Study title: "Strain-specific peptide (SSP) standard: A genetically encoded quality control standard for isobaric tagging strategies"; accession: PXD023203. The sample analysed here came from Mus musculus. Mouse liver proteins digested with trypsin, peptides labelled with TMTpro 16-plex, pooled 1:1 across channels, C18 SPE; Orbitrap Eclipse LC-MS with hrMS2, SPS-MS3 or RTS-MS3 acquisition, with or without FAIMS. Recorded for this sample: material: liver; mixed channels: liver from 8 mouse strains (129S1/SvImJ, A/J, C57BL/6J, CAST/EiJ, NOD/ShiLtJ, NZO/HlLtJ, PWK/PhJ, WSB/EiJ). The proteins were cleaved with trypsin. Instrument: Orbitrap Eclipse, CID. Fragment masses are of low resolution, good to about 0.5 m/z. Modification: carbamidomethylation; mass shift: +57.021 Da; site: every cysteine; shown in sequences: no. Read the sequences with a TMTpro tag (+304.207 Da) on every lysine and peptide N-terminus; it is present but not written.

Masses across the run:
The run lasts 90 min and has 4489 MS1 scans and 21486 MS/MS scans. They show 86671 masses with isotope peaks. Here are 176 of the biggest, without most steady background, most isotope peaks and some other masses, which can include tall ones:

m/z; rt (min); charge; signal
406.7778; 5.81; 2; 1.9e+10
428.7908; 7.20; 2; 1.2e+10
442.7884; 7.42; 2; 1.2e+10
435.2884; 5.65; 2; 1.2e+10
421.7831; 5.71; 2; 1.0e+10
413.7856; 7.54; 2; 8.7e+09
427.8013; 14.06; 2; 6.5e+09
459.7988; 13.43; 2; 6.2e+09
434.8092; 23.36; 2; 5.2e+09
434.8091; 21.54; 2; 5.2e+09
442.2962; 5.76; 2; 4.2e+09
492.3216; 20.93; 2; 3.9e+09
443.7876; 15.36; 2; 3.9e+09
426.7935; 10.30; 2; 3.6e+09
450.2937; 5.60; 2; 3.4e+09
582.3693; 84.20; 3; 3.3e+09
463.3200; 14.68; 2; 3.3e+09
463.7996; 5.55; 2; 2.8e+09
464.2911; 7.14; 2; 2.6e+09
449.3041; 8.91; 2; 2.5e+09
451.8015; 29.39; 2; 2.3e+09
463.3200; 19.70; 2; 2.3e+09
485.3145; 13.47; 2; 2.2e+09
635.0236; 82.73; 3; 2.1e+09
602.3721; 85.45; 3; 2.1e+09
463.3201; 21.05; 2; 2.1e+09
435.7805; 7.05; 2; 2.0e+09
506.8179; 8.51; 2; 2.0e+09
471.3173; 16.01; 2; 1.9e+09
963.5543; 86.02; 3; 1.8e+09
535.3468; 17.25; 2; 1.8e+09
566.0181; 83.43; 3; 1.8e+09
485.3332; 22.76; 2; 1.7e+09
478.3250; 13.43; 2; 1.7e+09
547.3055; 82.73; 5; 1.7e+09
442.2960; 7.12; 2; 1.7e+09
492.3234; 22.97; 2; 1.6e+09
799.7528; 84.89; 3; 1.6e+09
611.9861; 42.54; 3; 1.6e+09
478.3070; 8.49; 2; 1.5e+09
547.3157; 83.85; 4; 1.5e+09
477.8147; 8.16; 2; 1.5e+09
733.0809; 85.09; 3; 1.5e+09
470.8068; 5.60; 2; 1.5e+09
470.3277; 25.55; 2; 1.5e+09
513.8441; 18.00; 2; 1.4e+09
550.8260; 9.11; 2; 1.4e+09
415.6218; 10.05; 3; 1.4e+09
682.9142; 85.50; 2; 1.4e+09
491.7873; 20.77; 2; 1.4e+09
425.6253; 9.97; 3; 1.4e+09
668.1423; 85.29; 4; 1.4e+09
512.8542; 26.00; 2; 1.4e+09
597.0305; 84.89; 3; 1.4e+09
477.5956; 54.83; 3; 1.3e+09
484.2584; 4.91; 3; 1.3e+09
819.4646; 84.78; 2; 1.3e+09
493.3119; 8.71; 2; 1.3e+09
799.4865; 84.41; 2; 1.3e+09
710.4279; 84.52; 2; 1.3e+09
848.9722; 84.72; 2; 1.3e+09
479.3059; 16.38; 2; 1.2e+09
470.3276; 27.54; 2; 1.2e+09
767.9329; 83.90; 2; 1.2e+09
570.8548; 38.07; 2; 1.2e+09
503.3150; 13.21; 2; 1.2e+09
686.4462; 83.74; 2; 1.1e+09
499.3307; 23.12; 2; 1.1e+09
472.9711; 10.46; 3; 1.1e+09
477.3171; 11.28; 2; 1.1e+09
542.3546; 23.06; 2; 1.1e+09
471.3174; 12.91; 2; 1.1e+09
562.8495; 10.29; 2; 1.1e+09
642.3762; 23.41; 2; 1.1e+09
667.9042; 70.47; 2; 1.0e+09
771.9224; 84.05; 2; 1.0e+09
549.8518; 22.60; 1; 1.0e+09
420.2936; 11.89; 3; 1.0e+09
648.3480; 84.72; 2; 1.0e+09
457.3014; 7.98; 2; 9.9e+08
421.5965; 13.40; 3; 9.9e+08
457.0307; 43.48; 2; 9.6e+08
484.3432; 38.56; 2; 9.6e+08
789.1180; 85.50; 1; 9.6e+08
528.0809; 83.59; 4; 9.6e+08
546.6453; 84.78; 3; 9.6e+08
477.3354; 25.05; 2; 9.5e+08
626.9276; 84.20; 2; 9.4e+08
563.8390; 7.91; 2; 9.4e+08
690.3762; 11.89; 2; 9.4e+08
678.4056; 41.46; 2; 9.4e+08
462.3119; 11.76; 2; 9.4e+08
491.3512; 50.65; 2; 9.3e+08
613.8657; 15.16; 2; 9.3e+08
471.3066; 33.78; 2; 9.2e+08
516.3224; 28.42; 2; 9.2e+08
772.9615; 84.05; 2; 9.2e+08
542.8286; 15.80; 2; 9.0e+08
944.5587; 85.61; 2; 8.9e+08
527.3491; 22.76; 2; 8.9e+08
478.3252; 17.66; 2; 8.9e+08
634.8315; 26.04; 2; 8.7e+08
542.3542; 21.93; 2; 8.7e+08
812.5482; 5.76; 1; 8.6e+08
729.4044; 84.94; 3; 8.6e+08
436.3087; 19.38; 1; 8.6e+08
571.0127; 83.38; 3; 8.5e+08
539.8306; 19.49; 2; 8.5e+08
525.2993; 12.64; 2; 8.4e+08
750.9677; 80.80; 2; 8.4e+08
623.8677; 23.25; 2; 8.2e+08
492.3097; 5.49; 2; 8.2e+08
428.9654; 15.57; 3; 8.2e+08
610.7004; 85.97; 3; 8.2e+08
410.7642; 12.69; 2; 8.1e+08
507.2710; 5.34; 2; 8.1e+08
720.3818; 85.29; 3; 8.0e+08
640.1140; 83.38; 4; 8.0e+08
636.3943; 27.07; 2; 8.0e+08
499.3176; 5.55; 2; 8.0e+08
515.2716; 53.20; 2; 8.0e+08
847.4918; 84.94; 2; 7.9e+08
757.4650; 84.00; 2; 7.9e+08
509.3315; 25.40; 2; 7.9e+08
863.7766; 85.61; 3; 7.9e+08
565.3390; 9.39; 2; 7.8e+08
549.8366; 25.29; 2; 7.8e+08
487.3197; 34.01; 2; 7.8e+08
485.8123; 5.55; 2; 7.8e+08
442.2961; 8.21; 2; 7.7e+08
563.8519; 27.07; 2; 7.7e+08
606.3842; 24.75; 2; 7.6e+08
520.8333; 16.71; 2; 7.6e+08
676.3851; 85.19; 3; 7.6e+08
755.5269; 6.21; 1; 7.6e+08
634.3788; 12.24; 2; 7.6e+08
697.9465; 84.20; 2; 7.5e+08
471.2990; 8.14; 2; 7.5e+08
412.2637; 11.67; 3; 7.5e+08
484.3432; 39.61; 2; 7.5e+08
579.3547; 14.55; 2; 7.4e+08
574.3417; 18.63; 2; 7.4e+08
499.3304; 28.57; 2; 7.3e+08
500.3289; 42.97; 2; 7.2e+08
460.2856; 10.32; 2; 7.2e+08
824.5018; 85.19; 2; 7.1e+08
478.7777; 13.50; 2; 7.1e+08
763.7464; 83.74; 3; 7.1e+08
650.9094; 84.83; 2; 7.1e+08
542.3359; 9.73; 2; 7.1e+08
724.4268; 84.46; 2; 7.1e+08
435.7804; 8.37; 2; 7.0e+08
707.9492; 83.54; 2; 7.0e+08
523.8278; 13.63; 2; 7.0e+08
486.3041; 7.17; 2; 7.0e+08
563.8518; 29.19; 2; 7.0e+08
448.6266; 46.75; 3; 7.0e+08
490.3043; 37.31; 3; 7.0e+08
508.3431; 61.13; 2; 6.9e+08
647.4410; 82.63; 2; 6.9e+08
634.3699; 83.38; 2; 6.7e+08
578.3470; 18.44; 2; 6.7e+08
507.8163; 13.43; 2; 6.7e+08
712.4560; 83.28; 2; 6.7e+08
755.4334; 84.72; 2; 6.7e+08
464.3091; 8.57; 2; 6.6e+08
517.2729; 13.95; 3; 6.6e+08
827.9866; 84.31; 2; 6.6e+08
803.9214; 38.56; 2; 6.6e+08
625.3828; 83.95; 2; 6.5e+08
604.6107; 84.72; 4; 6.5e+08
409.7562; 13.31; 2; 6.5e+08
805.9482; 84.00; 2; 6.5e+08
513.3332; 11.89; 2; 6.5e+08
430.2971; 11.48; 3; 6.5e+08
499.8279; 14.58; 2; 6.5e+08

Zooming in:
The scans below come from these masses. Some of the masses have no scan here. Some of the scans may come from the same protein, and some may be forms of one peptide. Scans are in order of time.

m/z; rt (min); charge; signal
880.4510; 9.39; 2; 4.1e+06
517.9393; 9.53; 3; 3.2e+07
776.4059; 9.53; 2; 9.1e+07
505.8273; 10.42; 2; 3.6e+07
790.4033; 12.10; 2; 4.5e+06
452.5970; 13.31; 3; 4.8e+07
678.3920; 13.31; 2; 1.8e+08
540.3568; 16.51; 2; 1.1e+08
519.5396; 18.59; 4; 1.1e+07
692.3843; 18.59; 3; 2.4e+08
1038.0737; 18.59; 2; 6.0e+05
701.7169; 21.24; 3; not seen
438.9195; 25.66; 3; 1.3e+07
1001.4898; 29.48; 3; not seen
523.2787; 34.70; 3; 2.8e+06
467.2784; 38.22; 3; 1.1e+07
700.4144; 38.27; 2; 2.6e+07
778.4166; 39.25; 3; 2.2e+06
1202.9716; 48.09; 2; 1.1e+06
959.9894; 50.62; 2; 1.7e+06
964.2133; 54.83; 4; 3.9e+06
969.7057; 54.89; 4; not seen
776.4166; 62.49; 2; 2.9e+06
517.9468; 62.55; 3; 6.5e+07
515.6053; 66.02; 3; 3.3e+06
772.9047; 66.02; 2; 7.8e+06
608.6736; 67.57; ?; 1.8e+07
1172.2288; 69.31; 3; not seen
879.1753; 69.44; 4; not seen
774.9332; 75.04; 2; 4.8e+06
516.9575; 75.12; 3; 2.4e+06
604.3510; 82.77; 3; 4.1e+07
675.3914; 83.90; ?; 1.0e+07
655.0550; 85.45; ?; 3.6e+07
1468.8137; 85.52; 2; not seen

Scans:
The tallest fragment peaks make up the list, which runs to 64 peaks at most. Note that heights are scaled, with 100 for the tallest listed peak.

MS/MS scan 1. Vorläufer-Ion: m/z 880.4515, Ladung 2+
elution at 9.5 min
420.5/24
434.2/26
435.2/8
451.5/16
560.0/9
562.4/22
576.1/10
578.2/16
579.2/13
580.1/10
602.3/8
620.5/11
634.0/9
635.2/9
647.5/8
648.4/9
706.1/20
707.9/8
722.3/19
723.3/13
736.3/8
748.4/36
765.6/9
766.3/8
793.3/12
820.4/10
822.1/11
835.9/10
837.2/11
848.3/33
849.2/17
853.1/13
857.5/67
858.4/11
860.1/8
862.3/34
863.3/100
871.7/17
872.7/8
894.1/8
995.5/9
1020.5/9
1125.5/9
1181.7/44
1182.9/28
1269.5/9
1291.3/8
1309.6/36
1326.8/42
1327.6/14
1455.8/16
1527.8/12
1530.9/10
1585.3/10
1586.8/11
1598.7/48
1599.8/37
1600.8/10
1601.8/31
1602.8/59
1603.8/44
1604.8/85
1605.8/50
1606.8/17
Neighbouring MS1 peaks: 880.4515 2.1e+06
Suggested sequence: EGSGSS(fo)GTGEQK (0.75); alternatively EGSGSSGT(fo)GEQK (0.10)
The peaks do not settle the modification site.
Fragment annotation (first sequence): 1181.7: b10 | 1326.8: y11 | 1309.6: b11 | 434.2: b1 | 562.4: y2-NH3 | 722.3: b5 | 871.7: p-H2O++ | 451.5: y1 | 578.2: b3 | 1327.6: y11 iso1 | 635.2: b4 or y10++ | 1269.5: y10 | 765.6: y4 | 1125.5: y8 | 995.5: b8 | 435.2: b1 iso1

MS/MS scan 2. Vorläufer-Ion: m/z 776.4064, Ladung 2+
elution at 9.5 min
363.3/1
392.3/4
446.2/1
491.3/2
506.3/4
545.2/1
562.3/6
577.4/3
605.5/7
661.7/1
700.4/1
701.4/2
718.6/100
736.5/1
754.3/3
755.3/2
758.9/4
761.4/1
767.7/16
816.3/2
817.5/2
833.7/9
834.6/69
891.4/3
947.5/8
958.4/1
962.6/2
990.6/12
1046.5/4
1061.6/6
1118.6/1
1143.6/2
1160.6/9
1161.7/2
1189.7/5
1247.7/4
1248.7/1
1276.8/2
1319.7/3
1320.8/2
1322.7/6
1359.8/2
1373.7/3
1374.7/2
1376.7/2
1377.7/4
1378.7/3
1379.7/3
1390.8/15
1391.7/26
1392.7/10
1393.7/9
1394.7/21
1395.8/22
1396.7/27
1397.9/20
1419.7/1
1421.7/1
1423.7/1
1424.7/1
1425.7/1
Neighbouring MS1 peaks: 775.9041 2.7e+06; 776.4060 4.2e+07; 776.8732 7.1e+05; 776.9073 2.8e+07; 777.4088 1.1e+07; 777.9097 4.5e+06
Suggested sequence: SNVNDGVAQSTR (0.99)
Fragment annotation: 718.6: y7 | 834.6: b5 | 767.7: p-H2O++ | 990.6: b7 | 833.7: y8 | 1160.6: y11 | 947.5: y9 | 605.5: b3 | 1061.6: b8 | 562.3: y5 | 1189.7: b9 | 1377.7: b11 | 506.3: b2 | 392.3: b1 | 1046.5: y10 | 891.4: b6 | 577.4: a3 | 1378.7: b11 iso1 | 817.5: b5-NH3 | 962.6: a7 | 491.3: y4 | 1276.8: b10 | 1359.8: b11-H2O | 363.3: y3

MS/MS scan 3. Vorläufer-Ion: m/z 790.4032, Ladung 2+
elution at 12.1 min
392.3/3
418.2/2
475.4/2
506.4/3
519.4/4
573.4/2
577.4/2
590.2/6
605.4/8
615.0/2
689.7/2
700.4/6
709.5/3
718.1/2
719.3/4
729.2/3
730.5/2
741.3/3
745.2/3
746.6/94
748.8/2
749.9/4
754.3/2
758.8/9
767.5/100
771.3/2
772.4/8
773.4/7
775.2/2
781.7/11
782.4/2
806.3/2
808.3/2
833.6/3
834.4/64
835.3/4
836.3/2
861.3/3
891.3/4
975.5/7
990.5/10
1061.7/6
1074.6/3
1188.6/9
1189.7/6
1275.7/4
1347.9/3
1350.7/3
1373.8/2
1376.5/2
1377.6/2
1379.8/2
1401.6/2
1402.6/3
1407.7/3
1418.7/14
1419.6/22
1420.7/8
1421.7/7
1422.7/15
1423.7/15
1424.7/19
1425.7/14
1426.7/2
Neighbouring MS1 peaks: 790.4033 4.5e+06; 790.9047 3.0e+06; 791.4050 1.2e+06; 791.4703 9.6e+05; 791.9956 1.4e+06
Suggested sequence: SNVNDGVAQS(fo)TR (0.45); alternatively SNVNDGVAQST(fo)R (0.35)
The peaks do not settle the modification site.
Fragment annotation (first sequence): 746.6: y7 | 834.4: b5 | 781.7: p-H2O++ | 990.5: b7 | 1188.6: y11 | 605.4: b3 | 975.5: y9 | 1061.7: b8 | 590.2: y5 | 835.3: b5 iso1 | 719.3: b4 | 519.4: y4 | 891.3: b6 | 506.4: b2 | 861.3: y8 | 1074.6: y10 | 392.3: b1 | 577.4: a3

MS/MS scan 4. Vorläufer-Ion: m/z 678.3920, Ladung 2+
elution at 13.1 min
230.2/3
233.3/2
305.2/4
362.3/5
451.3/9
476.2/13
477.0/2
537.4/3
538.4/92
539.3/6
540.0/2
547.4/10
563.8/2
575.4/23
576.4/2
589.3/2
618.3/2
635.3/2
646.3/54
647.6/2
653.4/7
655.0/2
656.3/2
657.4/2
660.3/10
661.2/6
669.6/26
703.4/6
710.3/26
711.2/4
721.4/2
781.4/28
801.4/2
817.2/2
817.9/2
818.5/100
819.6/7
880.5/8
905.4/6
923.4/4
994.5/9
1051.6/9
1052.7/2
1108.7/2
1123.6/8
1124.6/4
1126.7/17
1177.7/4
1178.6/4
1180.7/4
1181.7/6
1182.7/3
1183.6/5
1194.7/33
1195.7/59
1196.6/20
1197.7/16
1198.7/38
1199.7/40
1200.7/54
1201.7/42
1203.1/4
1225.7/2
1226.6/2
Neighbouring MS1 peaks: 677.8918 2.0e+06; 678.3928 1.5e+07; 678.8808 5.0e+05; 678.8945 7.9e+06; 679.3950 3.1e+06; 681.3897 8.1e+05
Suggested sequence: GNVAGDSK (0.99)
Fragment annotation: 818.5: b6 | 538.4: y2 | 646.3: b4 | 781.4: y5 | 710.3: y4 | 669.6: p-H2O++ | 575.4: b3 | 476.2: b2 | 547.4: a3 | 451.3: y1 | 994.5: y7 | 880.5: y6 | 819.6: b6 iso1 | 653.4: y3 | 905.4: b7 | 539.3: y2 iso1 | 703.4: b5 | 362.3: b1 | 711.2: y4 iso1 | 618.3: a4 | 635.3: y3-H2O | 801.4: b6-NH3 | 576.4: b3 iso1

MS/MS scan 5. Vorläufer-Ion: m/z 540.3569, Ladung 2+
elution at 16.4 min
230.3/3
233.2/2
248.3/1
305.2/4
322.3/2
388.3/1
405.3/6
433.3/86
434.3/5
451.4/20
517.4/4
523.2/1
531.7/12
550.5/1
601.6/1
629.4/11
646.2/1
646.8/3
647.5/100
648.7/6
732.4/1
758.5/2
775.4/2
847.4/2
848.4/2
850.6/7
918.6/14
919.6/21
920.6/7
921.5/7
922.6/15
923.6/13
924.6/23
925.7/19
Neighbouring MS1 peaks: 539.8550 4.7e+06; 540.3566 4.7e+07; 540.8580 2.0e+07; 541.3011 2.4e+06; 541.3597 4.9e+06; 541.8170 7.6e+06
Suggested sequence: unassigned

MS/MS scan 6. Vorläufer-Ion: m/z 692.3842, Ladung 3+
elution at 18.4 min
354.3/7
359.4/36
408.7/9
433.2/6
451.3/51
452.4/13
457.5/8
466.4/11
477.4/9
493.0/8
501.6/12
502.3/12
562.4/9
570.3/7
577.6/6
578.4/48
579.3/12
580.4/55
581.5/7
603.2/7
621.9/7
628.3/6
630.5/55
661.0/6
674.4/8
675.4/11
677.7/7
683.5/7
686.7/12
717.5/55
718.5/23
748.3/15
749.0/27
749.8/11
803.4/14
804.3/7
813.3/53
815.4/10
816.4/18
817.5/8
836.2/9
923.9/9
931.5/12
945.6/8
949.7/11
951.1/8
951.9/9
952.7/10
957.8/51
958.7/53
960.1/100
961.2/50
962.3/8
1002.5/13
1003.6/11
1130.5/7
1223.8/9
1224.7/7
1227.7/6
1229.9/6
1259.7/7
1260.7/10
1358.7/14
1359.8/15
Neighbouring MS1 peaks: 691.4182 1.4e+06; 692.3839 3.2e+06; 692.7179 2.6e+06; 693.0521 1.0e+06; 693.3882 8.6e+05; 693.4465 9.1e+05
Suggested sequence: TATPQQAQEVHEK (0.99)
Fragment annotation: 717.5: y3 | 630.5: b9++ | 580.4: y2 | 813.3: b12++ | 451.3: y1 | 578.4: b3 | 359.4: y3++ | 718.5: y3 iso1 | 816.4: y4 | 1359.8: b10 iso1 | 748.3: b11++ | 1358.7: b10 | 803.4: b5 | 1002.5: b7 | 452.4: y1 iso1 | 686.7: p-H2O+++ | 579.3: b3 iso1 | 931.5: b6 | 675.4: b4 | 466.4: b6++ | 562.4: y2-H2O | 477.4: b2 | 408.7: y4++ | 945.6: y5 | 493.0: b7-H2O++ | 817.5: y4 iso1 | 581.5: y2 iso1 | 804.3: b5 iso1 | 1259.7: b9 | 1130.5: b8 | 433.2: y1-H2O

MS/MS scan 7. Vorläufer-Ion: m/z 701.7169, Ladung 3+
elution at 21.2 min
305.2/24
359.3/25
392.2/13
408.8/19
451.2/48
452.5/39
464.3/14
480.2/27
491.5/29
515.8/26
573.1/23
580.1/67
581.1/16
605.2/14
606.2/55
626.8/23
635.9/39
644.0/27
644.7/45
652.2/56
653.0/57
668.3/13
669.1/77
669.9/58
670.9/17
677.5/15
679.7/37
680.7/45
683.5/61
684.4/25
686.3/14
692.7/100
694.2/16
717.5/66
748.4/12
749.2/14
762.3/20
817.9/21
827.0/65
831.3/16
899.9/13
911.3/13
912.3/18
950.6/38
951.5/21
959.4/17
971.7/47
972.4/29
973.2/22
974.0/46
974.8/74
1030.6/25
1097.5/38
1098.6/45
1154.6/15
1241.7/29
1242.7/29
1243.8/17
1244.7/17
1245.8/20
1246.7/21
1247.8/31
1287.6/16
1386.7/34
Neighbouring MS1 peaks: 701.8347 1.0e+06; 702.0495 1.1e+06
Suggested sequence: TAT(fo)PQQAQEVHEK (0.45); alternatively T(fo)ATPQQAQEVHEK (0.45)
The peaks do not settle the modification site.
Fragment annotation (first sequence): 580.1: b8++ or y2 | 717.5: y3 | 827.0: b12++ | 606.2: b3 | 451.2: y1 | 644.7: b9++ | 1386.7: b10 | 480.2: b6++ | 515.8: b7++ | 359.3: y3++ | 1030.6: b7 | 573.1: y7++ | 817.9: b12-H2O++ | 762.3: b11++ | 408.8: y4++ | 959.4: b6 | 1287.6: b9 | 694.2: b10++ | 831.3: b5 | 749.2: y10++

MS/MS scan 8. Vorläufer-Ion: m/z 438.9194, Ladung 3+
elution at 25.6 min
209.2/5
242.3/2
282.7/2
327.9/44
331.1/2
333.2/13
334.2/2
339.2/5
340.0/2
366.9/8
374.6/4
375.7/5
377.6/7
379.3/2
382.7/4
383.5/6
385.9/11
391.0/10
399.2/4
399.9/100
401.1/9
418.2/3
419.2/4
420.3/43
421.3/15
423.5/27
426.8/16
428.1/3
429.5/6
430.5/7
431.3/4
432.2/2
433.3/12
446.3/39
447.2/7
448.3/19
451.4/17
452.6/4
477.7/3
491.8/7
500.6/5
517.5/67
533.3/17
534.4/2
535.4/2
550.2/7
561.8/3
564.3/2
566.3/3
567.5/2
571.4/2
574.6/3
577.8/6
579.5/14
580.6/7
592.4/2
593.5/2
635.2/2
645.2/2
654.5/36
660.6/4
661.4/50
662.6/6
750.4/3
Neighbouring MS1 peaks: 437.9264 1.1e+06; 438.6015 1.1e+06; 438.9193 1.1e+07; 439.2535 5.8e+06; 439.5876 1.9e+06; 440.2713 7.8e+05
Suggested sequence: DIQHAISAR (0.99)
Fragment annotation: 399.9: b4++ | 517.5: y5 | 661.4: b3 | 327.9: y6++ | 420.3: b1 | 446.3: y4 | 654.5: y6 | 448.3: y8++ | 533.3: b2 | 421.3: b1 iso1 | 333.2: y3 | 433.3: p-H2O+++ | 391.0: b4-H2O++ | 447.2: y4 iso1 | 491.8: b6++ | 662.6: b3 iso1 | 534.4: b2 iso1

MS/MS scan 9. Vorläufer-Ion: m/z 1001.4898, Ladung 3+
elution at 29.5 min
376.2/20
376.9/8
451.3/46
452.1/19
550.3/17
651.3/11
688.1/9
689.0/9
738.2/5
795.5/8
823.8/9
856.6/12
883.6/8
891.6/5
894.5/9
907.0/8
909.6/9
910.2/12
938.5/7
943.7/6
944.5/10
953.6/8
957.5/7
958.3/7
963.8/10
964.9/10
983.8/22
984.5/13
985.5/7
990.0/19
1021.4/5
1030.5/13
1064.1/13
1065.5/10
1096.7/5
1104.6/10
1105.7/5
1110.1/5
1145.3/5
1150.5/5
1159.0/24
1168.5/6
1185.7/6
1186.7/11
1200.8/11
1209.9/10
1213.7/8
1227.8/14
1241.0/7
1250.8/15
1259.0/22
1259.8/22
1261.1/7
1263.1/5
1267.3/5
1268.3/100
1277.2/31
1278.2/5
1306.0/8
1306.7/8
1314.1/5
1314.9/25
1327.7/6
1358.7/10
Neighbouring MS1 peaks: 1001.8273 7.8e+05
Suggested sequence: no peptide assigned

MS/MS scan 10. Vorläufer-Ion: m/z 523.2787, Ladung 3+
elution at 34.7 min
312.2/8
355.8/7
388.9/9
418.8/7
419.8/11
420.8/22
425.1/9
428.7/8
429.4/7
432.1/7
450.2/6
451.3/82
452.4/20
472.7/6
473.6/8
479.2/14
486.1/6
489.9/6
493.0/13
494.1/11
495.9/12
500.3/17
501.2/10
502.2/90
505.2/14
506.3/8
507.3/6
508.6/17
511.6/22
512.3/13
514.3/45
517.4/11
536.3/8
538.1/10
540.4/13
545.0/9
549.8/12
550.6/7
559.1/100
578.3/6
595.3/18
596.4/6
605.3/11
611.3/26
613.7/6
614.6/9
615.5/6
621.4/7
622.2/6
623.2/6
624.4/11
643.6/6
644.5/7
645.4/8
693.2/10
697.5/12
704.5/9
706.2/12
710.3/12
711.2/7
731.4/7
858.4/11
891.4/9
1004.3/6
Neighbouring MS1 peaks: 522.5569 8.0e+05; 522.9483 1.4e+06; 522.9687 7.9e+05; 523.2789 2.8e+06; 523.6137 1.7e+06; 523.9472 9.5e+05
Suggested sequence: YVGSM(ox)VADIHR (0.99)
Fragment annotation: 514.3: b7++ | 611.3: y5 | 479.2: b6++ | 540.4: y4 | 697.5: b10++ | 710.3: y6 | 624.4: b3 | 858.4: b5 | 517.4: p-H2O+++ | 425.1: y3 | 312.2: y2 | 429.4: y7++ | 711.2: y6 iso1 | 355.8: y6++ | 472.7: y8++

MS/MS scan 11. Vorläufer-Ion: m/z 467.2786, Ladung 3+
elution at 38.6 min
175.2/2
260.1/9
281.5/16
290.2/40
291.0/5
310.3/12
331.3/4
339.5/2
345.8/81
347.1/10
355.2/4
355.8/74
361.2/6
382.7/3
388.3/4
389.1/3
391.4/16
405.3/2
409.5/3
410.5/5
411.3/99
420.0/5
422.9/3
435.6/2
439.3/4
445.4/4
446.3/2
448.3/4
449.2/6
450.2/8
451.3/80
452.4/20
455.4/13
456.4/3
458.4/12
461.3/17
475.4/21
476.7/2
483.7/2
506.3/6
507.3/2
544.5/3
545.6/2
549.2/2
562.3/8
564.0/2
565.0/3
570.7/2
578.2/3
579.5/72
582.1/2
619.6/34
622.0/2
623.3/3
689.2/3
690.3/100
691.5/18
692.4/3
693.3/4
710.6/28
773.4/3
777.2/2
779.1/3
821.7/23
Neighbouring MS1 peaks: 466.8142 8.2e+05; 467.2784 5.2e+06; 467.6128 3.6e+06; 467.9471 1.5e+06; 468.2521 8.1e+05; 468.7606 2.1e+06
Suggested sequence: SNIAMQK (0.95)
Fragment annotation: 690.3: b4 | 411.3: b5++ | 345.8: b4++ | 451.3: y1 | 355.8: y3++ | 579.5: y2 | 290.2: y2++ | 619.6: b3 | 710.6: y3 | 821.7: b5 | 475.4: b6++ | 452.4: y1 iso1 | 691.5: b4 iso1 | 391.4: y4++ | 310.3: b3++ | 506.3: b2 | 507.3: b2 iso1

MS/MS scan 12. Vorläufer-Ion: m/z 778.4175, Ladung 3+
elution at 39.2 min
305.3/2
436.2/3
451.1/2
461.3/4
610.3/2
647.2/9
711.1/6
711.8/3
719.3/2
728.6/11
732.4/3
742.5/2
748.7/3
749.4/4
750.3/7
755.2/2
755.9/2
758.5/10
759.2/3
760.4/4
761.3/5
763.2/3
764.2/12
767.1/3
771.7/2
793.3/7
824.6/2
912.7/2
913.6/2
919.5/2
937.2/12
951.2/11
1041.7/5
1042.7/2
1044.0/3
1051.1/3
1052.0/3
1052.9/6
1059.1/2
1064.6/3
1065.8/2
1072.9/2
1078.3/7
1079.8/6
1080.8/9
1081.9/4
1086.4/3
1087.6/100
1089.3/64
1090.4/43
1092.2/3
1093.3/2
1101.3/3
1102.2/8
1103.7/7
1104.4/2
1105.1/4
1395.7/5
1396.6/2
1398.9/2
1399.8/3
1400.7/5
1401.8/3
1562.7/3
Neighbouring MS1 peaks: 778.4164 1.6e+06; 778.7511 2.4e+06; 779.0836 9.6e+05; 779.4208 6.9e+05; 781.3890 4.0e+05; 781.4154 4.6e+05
Suggested sequence: unknown

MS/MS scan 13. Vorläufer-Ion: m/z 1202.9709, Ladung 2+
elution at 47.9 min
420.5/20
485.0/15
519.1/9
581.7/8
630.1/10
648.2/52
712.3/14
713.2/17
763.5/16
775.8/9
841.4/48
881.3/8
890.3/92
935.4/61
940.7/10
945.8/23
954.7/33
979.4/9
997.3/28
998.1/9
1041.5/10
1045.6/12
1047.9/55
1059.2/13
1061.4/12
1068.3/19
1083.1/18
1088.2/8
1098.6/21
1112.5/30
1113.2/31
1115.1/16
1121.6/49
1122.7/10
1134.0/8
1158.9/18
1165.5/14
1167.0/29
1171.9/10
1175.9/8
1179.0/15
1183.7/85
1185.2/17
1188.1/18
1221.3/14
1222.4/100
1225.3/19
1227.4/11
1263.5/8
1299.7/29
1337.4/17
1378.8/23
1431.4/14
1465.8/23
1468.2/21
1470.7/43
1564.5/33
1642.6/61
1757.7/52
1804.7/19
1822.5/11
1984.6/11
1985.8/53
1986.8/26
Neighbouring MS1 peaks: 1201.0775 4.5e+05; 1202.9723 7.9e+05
Suggested sequence: DYEEVGADSAEGDDEGEEY with a sodium ion in place of a proton (+21.982 Da) (unlocalised) (0.90)
Fragment annotation: 1222.4: y11 | 1183.7: b8 | 1642.6: b13 | 935.4: y8 | 1985.8: y18 | 1757.7: b14 | 648.2: y5 | 841.4: b4 | 1470.7: b11 | 1564.5: y15 | 997.3: b6 | 1986.8: y18 iso1 | 420.5: b1 | 1804.7: y17-H2O | 1068.3: b7 | 1337.4: y12 | 763.5: y6 | 1165.5: b8-H2O | 712.3: b3 | 1822.5: y17 | 979.4: b6-H2O | 998.1: b6 iso1 | 519.1: y4

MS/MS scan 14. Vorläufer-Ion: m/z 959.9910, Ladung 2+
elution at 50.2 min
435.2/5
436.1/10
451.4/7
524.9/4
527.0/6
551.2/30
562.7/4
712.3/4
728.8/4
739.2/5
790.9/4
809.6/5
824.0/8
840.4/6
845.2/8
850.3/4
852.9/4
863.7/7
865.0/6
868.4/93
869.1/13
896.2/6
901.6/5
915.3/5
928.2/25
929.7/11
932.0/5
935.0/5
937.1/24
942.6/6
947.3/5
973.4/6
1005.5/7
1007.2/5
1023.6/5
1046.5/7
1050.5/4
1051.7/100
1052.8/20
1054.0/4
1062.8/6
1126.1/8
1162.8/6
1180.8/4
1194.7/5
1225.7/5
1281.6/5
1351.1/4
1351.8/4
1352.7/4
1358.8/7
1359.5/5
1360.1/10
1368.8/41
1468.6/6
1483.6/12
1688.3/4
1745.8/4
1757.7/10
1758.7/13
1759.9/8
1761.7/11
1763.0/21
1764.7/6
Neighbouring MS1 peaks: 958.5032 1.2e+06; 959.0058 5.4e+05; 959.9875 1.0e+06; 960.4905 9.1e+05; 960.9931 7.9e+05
Suggested sequence: MDSTEPPYS(fo)QK (0.90)
Fragment annotation: 1051.7: y6 | 868.4: b5 | 1368.8: y9 | 551.2: b2 | 1052.8: y6 iso1 | 1483.6: y10 | 436.1: b1 | 451.4: y1 | 1468.6: b10 | 947.3: b6-H2O | 1225.7: b8 | 1281.6: y8 | 739.2: b4 | 1180.8: y7 | 850.3: b5-H2O

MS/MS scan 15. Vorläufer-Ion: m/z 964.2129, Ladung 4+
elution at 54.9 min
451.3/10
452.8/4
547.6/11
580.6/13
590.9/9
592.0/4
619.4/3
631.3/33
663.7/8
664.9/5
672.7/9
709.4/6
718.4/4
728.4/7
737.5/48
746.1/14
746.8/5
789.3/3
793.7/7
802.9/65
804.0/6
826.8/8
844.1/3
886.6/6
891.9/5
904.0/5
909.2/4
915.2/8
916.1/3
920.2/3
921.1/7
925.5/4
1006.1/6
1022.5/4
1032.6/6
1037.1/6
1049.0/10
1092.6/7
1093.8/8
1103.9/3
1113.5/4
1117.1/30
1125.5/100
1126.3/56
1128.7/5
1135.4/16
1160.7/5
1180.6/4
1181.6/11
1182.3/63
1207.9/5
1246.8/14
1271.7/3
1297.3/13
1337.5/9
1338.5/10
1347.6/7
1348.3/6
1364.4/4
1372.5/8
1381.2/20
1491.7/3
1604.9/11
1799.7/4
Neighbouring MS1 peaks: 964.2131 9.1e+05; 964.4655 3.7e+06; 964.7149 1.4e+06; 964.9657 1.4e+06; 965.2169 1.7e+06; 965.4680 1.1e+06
Suggested sequence: QADVADQQTTELPAENGETENQSPASEEEK (0.99)
Fragment annotation: 1125.5: y18++ | 802.9: b12++ | 1182.3: y19++ | 631.3: b9++ | 1381.2: b23++ | 1246.8: y20++ | 1297.3: y21++ | 580.6: y2 | 547.6: y7++ | 1604.9: b12 | 451.3: y1 | 1337.5: b22++ | 590.9: y8++ | 1093.8: y7 | 1092.6: b18-H2O++ | 1347.6: y22++ | 886.6: b6-H2O | 1037.1: b17++ | 709.4: y3 | 1160.7: b8 | 1207.9: b20-H2O++ | 925.5: y5 | 1180.6: y8 | 718.4: b4 | 920.2: y14++ | 1491.7: b11 | 619.4: b3

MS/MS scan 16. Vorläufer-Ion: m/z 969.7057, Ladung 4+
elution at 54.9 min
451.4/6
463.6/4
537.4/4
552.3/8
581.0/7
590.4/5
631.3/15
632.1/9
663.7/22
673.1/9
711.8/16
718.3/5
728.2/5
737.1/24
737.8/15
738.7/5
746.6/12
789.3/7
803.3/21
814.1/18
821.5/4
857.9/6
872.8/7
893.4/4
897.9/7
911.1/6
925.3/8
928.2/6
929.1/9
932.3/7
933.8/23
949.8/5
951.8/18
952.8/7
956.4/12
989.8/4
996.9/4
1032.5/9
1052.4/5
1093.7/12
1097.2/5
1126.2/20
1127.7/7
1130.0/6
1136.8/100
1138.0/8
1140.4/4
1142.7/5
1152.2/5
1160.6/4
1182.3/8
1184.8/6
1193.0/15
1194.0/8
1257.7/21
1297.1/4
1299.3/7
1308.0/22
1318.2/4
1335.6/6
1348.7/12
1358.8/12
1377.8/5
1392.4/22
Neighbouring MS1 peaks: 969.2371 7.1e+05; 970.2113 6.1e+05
Compared with scan 15, this peptide measures about 21.97 Da heavier. The peaks in common include that scan's b4, b8, b9++, y1, y5 and y7. Shifted by that mass, divided by the ion's charge: scan 15's b22++ to 1348.7, b23++ to 1392.4, y18++ to 1136.8, y19++ to 1193.0, y20++ to 1257.7.
Suggested sequence: QADVADQQTTELPAENGETENQSPASEEEK + a sodium ion in place of a proton (+21.982 Da) (site open) (0.90)
Fragment annotation: 1136.8: y18++ | 1308.0: y21++ | 1392.4: b23++ | 1257.7: y20++ | 951.8: b15++ | 711.8: y10++ | 1193.0: y19++ | 631.3: b9++ | 1358.8: y22++ | 1093.7: y7 | 746.6: b11++ | 1348.7: b22++ | 1032.5: b7 | 925.3: y5 | 789.3: b5 | 451.4: y1 | 1152.2: b19++ | 718.3: b4 | 1052.4: y16++ | 1160.6: b8 | 821.5: y4-NH3

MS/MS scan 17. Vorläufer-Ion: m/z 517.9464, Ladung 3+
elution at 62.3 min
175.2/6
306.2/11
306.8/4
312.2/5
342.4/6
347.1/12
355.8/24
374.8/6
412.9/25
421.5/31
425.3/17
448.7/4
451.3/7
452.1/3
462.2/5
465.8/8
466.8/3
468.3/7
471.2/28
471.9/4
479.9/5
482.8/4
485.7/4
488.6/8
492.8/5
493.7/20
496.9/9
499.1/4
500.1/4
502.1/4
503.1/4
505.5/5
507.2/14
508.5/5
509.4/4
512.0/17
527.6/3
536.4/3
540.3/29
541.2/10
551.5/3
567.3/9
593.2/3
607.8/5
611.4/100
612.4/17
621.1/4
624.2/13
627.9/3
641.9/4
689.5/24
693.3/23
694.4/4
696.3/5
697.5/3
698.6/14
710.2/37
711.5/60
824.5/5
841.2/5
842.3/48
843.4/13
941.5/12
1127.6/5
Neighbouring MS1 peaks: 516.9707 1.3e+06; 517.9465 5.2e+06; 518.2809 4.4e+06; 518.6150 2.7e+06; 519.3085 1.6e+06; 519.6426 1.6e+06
Against scan 10, the neutral mass is about 16.00 Da lighter. The peaks in common include that scan's b3, y2, y3, y4, y5, y6 and y6++. Shifted by that mass, divided by the ion's charge: scan 10's b5 to 842.3, b6++ to 471.2, b10++ to 689.5.
Suggested sequence: YVGSMVADIHR (0.99)
Fragment annotation: 611.4: y5 | 711.5: b4 | 842.3: b5 | 710.2: y6 | 421.5: y7++ or b5++ | 540.3: y4 | 471.2: b6++ | 412.9: b5-H2O++ or y7-NH3++ | 355.8: y6++ | 689.5: b10++ | 693.3: b4-H2O or y6-NH3 | 493.7: y9++ | 425.3: y3 | 512.0: p-H2O+++ | 612.4: y5 iso1 | 507.2: b7++ | 843.4: b5 iso1 | 624.2: b3 | 941.5: b6 | 306.2: y5++ | 541.2: y4 iso1 | 567.3: b2 | 468.3: b1 | 175.2: y1 | 312.2: y2 | 1127.6: b8

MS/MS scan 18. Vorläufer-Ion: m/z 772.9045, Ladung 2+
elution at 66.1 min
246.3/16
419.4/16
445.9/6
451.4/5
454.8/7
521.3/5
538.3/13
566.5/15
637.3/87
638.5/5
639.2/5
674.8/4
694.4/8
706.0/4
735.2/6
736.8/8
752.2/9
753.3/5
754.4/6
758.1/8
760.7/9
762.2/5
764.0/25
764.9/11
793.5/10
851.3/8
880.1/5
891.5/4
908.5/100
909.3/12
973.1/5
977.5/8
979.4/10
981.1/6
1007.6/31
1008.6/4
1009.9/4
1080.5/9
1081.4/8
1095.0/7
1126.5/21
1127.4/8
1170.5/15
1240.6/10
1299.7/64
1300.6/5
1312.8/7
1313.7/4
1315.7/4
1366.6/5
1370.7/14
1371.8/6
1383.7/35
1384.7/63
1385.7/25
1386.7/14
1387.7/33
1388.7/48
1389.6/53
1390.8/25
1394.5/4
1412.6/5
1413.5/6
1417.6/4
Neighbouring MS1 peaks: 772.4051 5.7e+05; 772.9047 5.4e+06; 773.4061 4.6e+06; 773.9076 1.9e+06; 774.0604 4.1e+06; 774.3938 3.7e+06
Suggested sequence: NFQVDVYEAR (0.99)
Fragment annotation: 908.5: b5 | 637.3: y5 | 1299.7: b8 | 1007.6: b6 | 764.0: p-H2O++ | 1126.5: y9 | 419.4: b1 | 246.3: y2 | 566.5: b2 | 1170.5: b7 | 1370.7: b9 | 538.3: y4 or a2 | 909.3: b5 iso1 | 793.5: b4 | 979.4: y8 | 752.2: y6 | 851.3: y7 | 694.4: b3 | 1127.4: y9 iso1 | 1371.8: b9 iso1 | 1300.6: b8 iso1 | 521.3: y4-NH3 | 753.3: y6 iso1 | 891.5: b5-NH3 | 1008.6: b6 iso1

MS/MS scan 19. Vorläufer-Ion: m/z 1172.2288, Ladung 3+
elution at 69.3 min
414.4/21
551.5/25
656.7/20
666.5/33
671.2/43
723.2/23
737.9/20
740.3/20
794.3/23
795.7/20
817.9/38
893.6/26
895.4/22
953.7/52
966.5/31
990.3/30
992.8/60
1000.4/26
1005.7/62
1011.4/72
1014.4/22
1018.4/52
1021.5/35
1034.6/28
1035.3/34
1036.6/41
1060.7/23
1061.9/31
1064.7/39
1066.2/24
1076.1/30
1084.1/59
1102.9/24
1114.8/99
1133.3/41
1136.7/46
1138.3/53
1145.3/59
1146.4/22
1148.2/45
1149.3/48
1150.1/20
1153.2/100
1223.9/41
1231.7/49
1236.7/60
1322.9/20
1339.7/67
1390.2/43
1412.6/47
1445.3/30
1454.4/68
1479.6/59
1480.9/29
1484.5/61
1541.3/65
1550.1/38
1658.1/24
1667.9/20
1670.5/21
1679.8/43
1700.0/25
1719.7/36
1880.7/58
Suggested sequence: ELAEATDTQTDGTGADTSDASSVSLDVRPGSR at M+1 (0.55)
Fragment annotation: 1484.5: y30++ | 1479.6: b11 | 1880.7: b16 | 1018.4: y21++ | 671.2: y6 | 1550.1: b28++ | 1035.3: b18++ | 1445.3: y14 | 723.2: y14++ | 1670.5: b31++ | 740.3: b11++

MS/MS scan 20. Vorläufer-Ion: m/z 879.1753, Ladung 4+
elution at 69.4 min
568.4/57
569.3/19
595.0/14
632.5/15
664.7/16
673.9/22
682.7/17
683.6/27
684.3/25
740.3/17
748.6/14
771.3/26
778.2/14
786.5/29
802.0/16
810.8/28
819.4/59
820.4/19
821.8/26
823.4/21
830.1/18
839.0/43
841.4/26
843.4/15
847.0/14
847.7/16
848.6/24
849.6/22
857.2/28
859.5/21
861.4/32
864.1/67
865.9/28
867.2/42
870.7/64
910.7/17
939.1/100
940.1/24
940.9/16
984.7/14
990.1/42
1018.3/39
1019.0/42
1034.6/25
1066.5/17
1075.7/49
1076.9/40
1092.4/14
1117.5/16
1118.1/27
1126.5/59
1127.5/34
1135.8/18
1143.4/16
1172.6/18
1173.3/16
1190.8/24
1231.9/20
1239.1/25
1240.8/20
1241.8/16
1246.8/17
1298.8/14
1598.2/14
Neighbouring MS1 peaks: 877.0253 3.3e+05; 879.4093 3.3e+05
Suggested sequence: ELAEATDTQTDGTGADTSDASSVSLDVRPGSR (0.90)
Fragment annotation: 939.1: y19++ | 1126.5: y23++ | 819.4: b13++ | 568.4: b8++ | 1075.7: y22++ | 1018.3: y21++ | 786.5: y7 | 865.9: y26+++ or y17-H2O++ | 1034.6: b7 | 1240.8: y25++ | 1172.6: y11 | 910.7: y18++ | 1092.4: b19++ | 1598.2: b29++

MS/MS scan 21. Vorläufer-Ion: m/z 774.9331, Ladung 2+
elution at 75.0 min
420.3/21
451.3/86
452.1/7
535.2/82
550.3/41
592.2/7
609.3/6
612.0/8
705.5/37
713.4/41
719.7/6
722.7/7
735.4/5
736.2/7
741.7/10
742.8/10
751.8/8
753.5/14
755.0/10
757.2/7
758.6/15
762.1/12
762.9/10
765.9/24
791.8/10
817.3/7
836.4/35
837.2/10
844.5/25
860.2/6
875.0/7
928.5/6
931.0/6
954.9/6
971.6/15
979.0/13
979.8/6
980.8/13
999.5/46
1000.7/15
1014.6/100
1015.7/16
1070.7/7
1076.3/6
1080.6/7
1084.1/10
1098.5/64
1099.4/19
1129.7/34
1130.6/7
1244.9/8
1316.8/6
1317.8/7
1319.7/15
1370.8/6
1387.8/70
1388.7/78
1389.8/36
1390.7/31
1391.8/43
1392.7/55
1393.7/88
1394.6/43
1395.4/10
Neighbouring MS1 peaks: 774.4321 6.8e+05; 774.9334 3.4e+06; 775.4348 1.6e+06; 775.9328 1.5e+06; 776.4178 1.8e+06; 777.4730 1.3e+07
Suggested sequence: DDGLMYVK (0.99)
Fragment annotation: 1014.6: y6 | 451.3: y1 | 535.2: b2 | 1098.5: b7 | 999.5: b6 | 713.4: y3 | 550.3: y2 | 705.5: b4 | 836.4: b5 | 1129.7: y7 | 844.5: y4 | 765.9: p-H2O++ | 420.3: b1 | 1099.4: b7 iso1 | 1015.7: y6 iso1 | 837.2: b5 iso1 | 1130.6: y7 iso1 | 1080.6: b7-H2O | 452.1: y1 iso1 | 592.2: b3

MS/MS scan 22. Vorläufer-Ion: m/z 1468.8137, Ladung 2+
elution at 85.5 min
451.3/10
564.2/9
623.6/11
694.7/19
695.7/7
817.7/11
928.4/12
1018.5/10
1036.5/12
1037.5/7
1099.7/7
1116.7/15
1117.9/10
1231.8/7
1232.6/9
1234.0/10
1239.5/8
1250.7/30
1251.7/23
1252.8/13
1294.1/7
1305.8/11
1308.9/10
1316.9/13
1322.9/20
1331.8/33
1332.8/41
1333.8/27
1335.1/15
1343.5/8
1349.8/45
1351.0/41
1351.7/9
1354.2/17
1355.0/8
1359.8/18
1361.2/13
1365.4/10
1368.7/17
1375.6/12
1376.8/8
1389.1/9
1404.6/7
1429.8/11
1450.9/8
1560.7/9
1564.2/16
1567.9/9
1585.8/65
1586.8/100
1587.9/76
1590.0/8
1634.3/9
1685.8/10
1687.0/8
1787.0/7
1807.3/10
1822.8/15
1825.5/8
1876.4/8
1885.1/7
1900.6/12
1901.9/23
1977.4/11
Suggested sequence: LVNVSSMGGTVPLQMTSAYAATK at M+2 (0.80); alternatively LVNVSSMGGTVPLQ(deam)MTSAYAATK at M+1 (0.05)
A deamidated peptide is hard to tell from a heavier isotope of the unmodified one.
Fragment annotation (first sequence): 1585.8: y12 | 1349.8: b11 | 1351.0: b11 iso1 | 1332.8: b11-NH3 | 1331.8: b11-H2O | 1250.7: b10 | 1333.8: b11-NH3 iso1 | 1251.7: b10 iso1 | 694.7: y4 | 1116.7: y8 | 928.4: y6 | 1375.6: y10 | 817.7: b5 | 623.6: y3 | 1429.8: b12-NH3 | 1018.5: b7-NH3 | 451.3: y1 | 1232.6: b10-H2O | 1567.9: y12-H2O | 1376.8: y10 iso1 | 695.7: y4 iso1 | 1099.7: y8-NH3

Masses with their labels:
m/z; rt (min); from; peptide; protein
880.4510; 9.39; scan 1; EGSGSS(fo)GTGEQK (site uncertain); Hspa9
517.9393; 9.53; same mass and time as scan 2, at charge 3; SNVNDGVAQSTR; Tpi1
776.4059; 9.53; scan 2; SNVNDGVAQSTR; Tpi1
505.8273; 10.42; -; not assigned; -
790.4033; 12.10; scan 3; SNVNDGVAQS(fo)TR (site uncertain); Tpi1
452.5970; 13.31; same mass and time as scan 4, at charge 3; GNVAGDSK; Eef1a1
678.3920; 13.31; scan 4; GNVAGDSK; Eef1a1
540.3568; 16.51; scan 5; not assigned; -
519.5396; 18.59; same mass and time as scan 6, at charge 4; TATPQQAQEVHEK; Tpi1
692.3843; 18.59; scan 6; TATPQQAQEVHEK; Tpi1
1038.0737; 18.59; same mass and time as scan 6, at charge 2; TATPQQAQEVHEK; Tpi1
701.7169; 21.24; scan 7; TAT(fo)PQQAQEVHEK (site uncertain); Tpi1
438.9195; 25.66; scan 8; DIQHAISAR; Hsd17b2
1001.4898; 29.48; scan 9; not assigned; -
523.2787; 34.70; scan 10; YVGSM(ox)VADIHR; Fbp1
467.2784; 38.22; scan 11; SNIAMQK; Glyat
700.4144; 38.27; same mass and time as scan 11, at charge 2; SNIAMQK; Glyat
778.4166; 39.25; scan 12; not assigned; -
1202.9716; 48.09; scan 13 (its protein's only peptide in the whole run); DYEEVGADSAEGDDEGEEY with a sodium ion in place of a proton (+21.982 Da); the site is not settled; Tuba1c (rests on one peptide)
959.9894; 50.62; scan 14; MDSTEPPYS(fo)QK; Eef1a1
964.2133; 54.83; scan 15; QADVADQQTTELPAENGETENQSPASEEEK; Hmgn1
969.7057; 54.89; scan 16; QADVADQQTTELPAENGETENQSPASEEEK with a sodium ion in place of a proton (+21.982 Da); the site is not settled; Hmgn1
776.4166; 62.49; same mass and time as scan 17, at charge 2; YVGSMVADIHR; Fbp1
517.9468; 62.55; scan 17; YVGSMVADIHR; Fbp1
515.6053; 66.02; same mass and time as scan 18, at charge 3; NFQVDVYEAR; Kmo
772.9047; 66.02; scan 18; NFQVDVYEAR; Kmo
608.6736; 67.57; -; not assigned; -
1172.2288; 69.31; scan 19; ELAEATDTQTDGTGADTSDASSVSLDVRPGSR at M+1 (uncertain); Tex264, if the peptide is right
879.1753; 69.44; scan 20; ELAEATDTQTDGTGADTSDASSVSLDVRPGSR; Tex264
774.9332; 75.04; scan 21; DDGLMYVK; Aadac
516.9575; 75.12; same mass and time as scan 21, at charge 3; DDGLMYVK; Aadac
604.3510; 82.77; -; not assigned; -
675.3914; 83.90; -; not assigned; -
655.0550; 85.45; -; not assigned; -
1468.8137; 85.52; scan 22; LVNVSSMGGTVPLQMTSAYAATK at M+2 (uncertain); Hsd17b2

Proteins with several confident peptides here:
- Scans 2, 3, 6 and 7: 2 peptides of Triosephosphate isomerase (Tpi1, P17751). These scans cover residues 176-188 and 195-206 of its 249 residues.
- Scans 4 and 14: 2 peptides of Elongation factor 1-alpha 1 (Eef1a1, P10126). These scans cover residues 155-165 and 323-330 of its 462 residues.
- Scans 8 and 22: 2 peptides of Estradiol 17-beta-dehydrogenase 2 (Hsd17b2, P51658). These scans cover residues 215-237 and 325-333 of its 381 residues.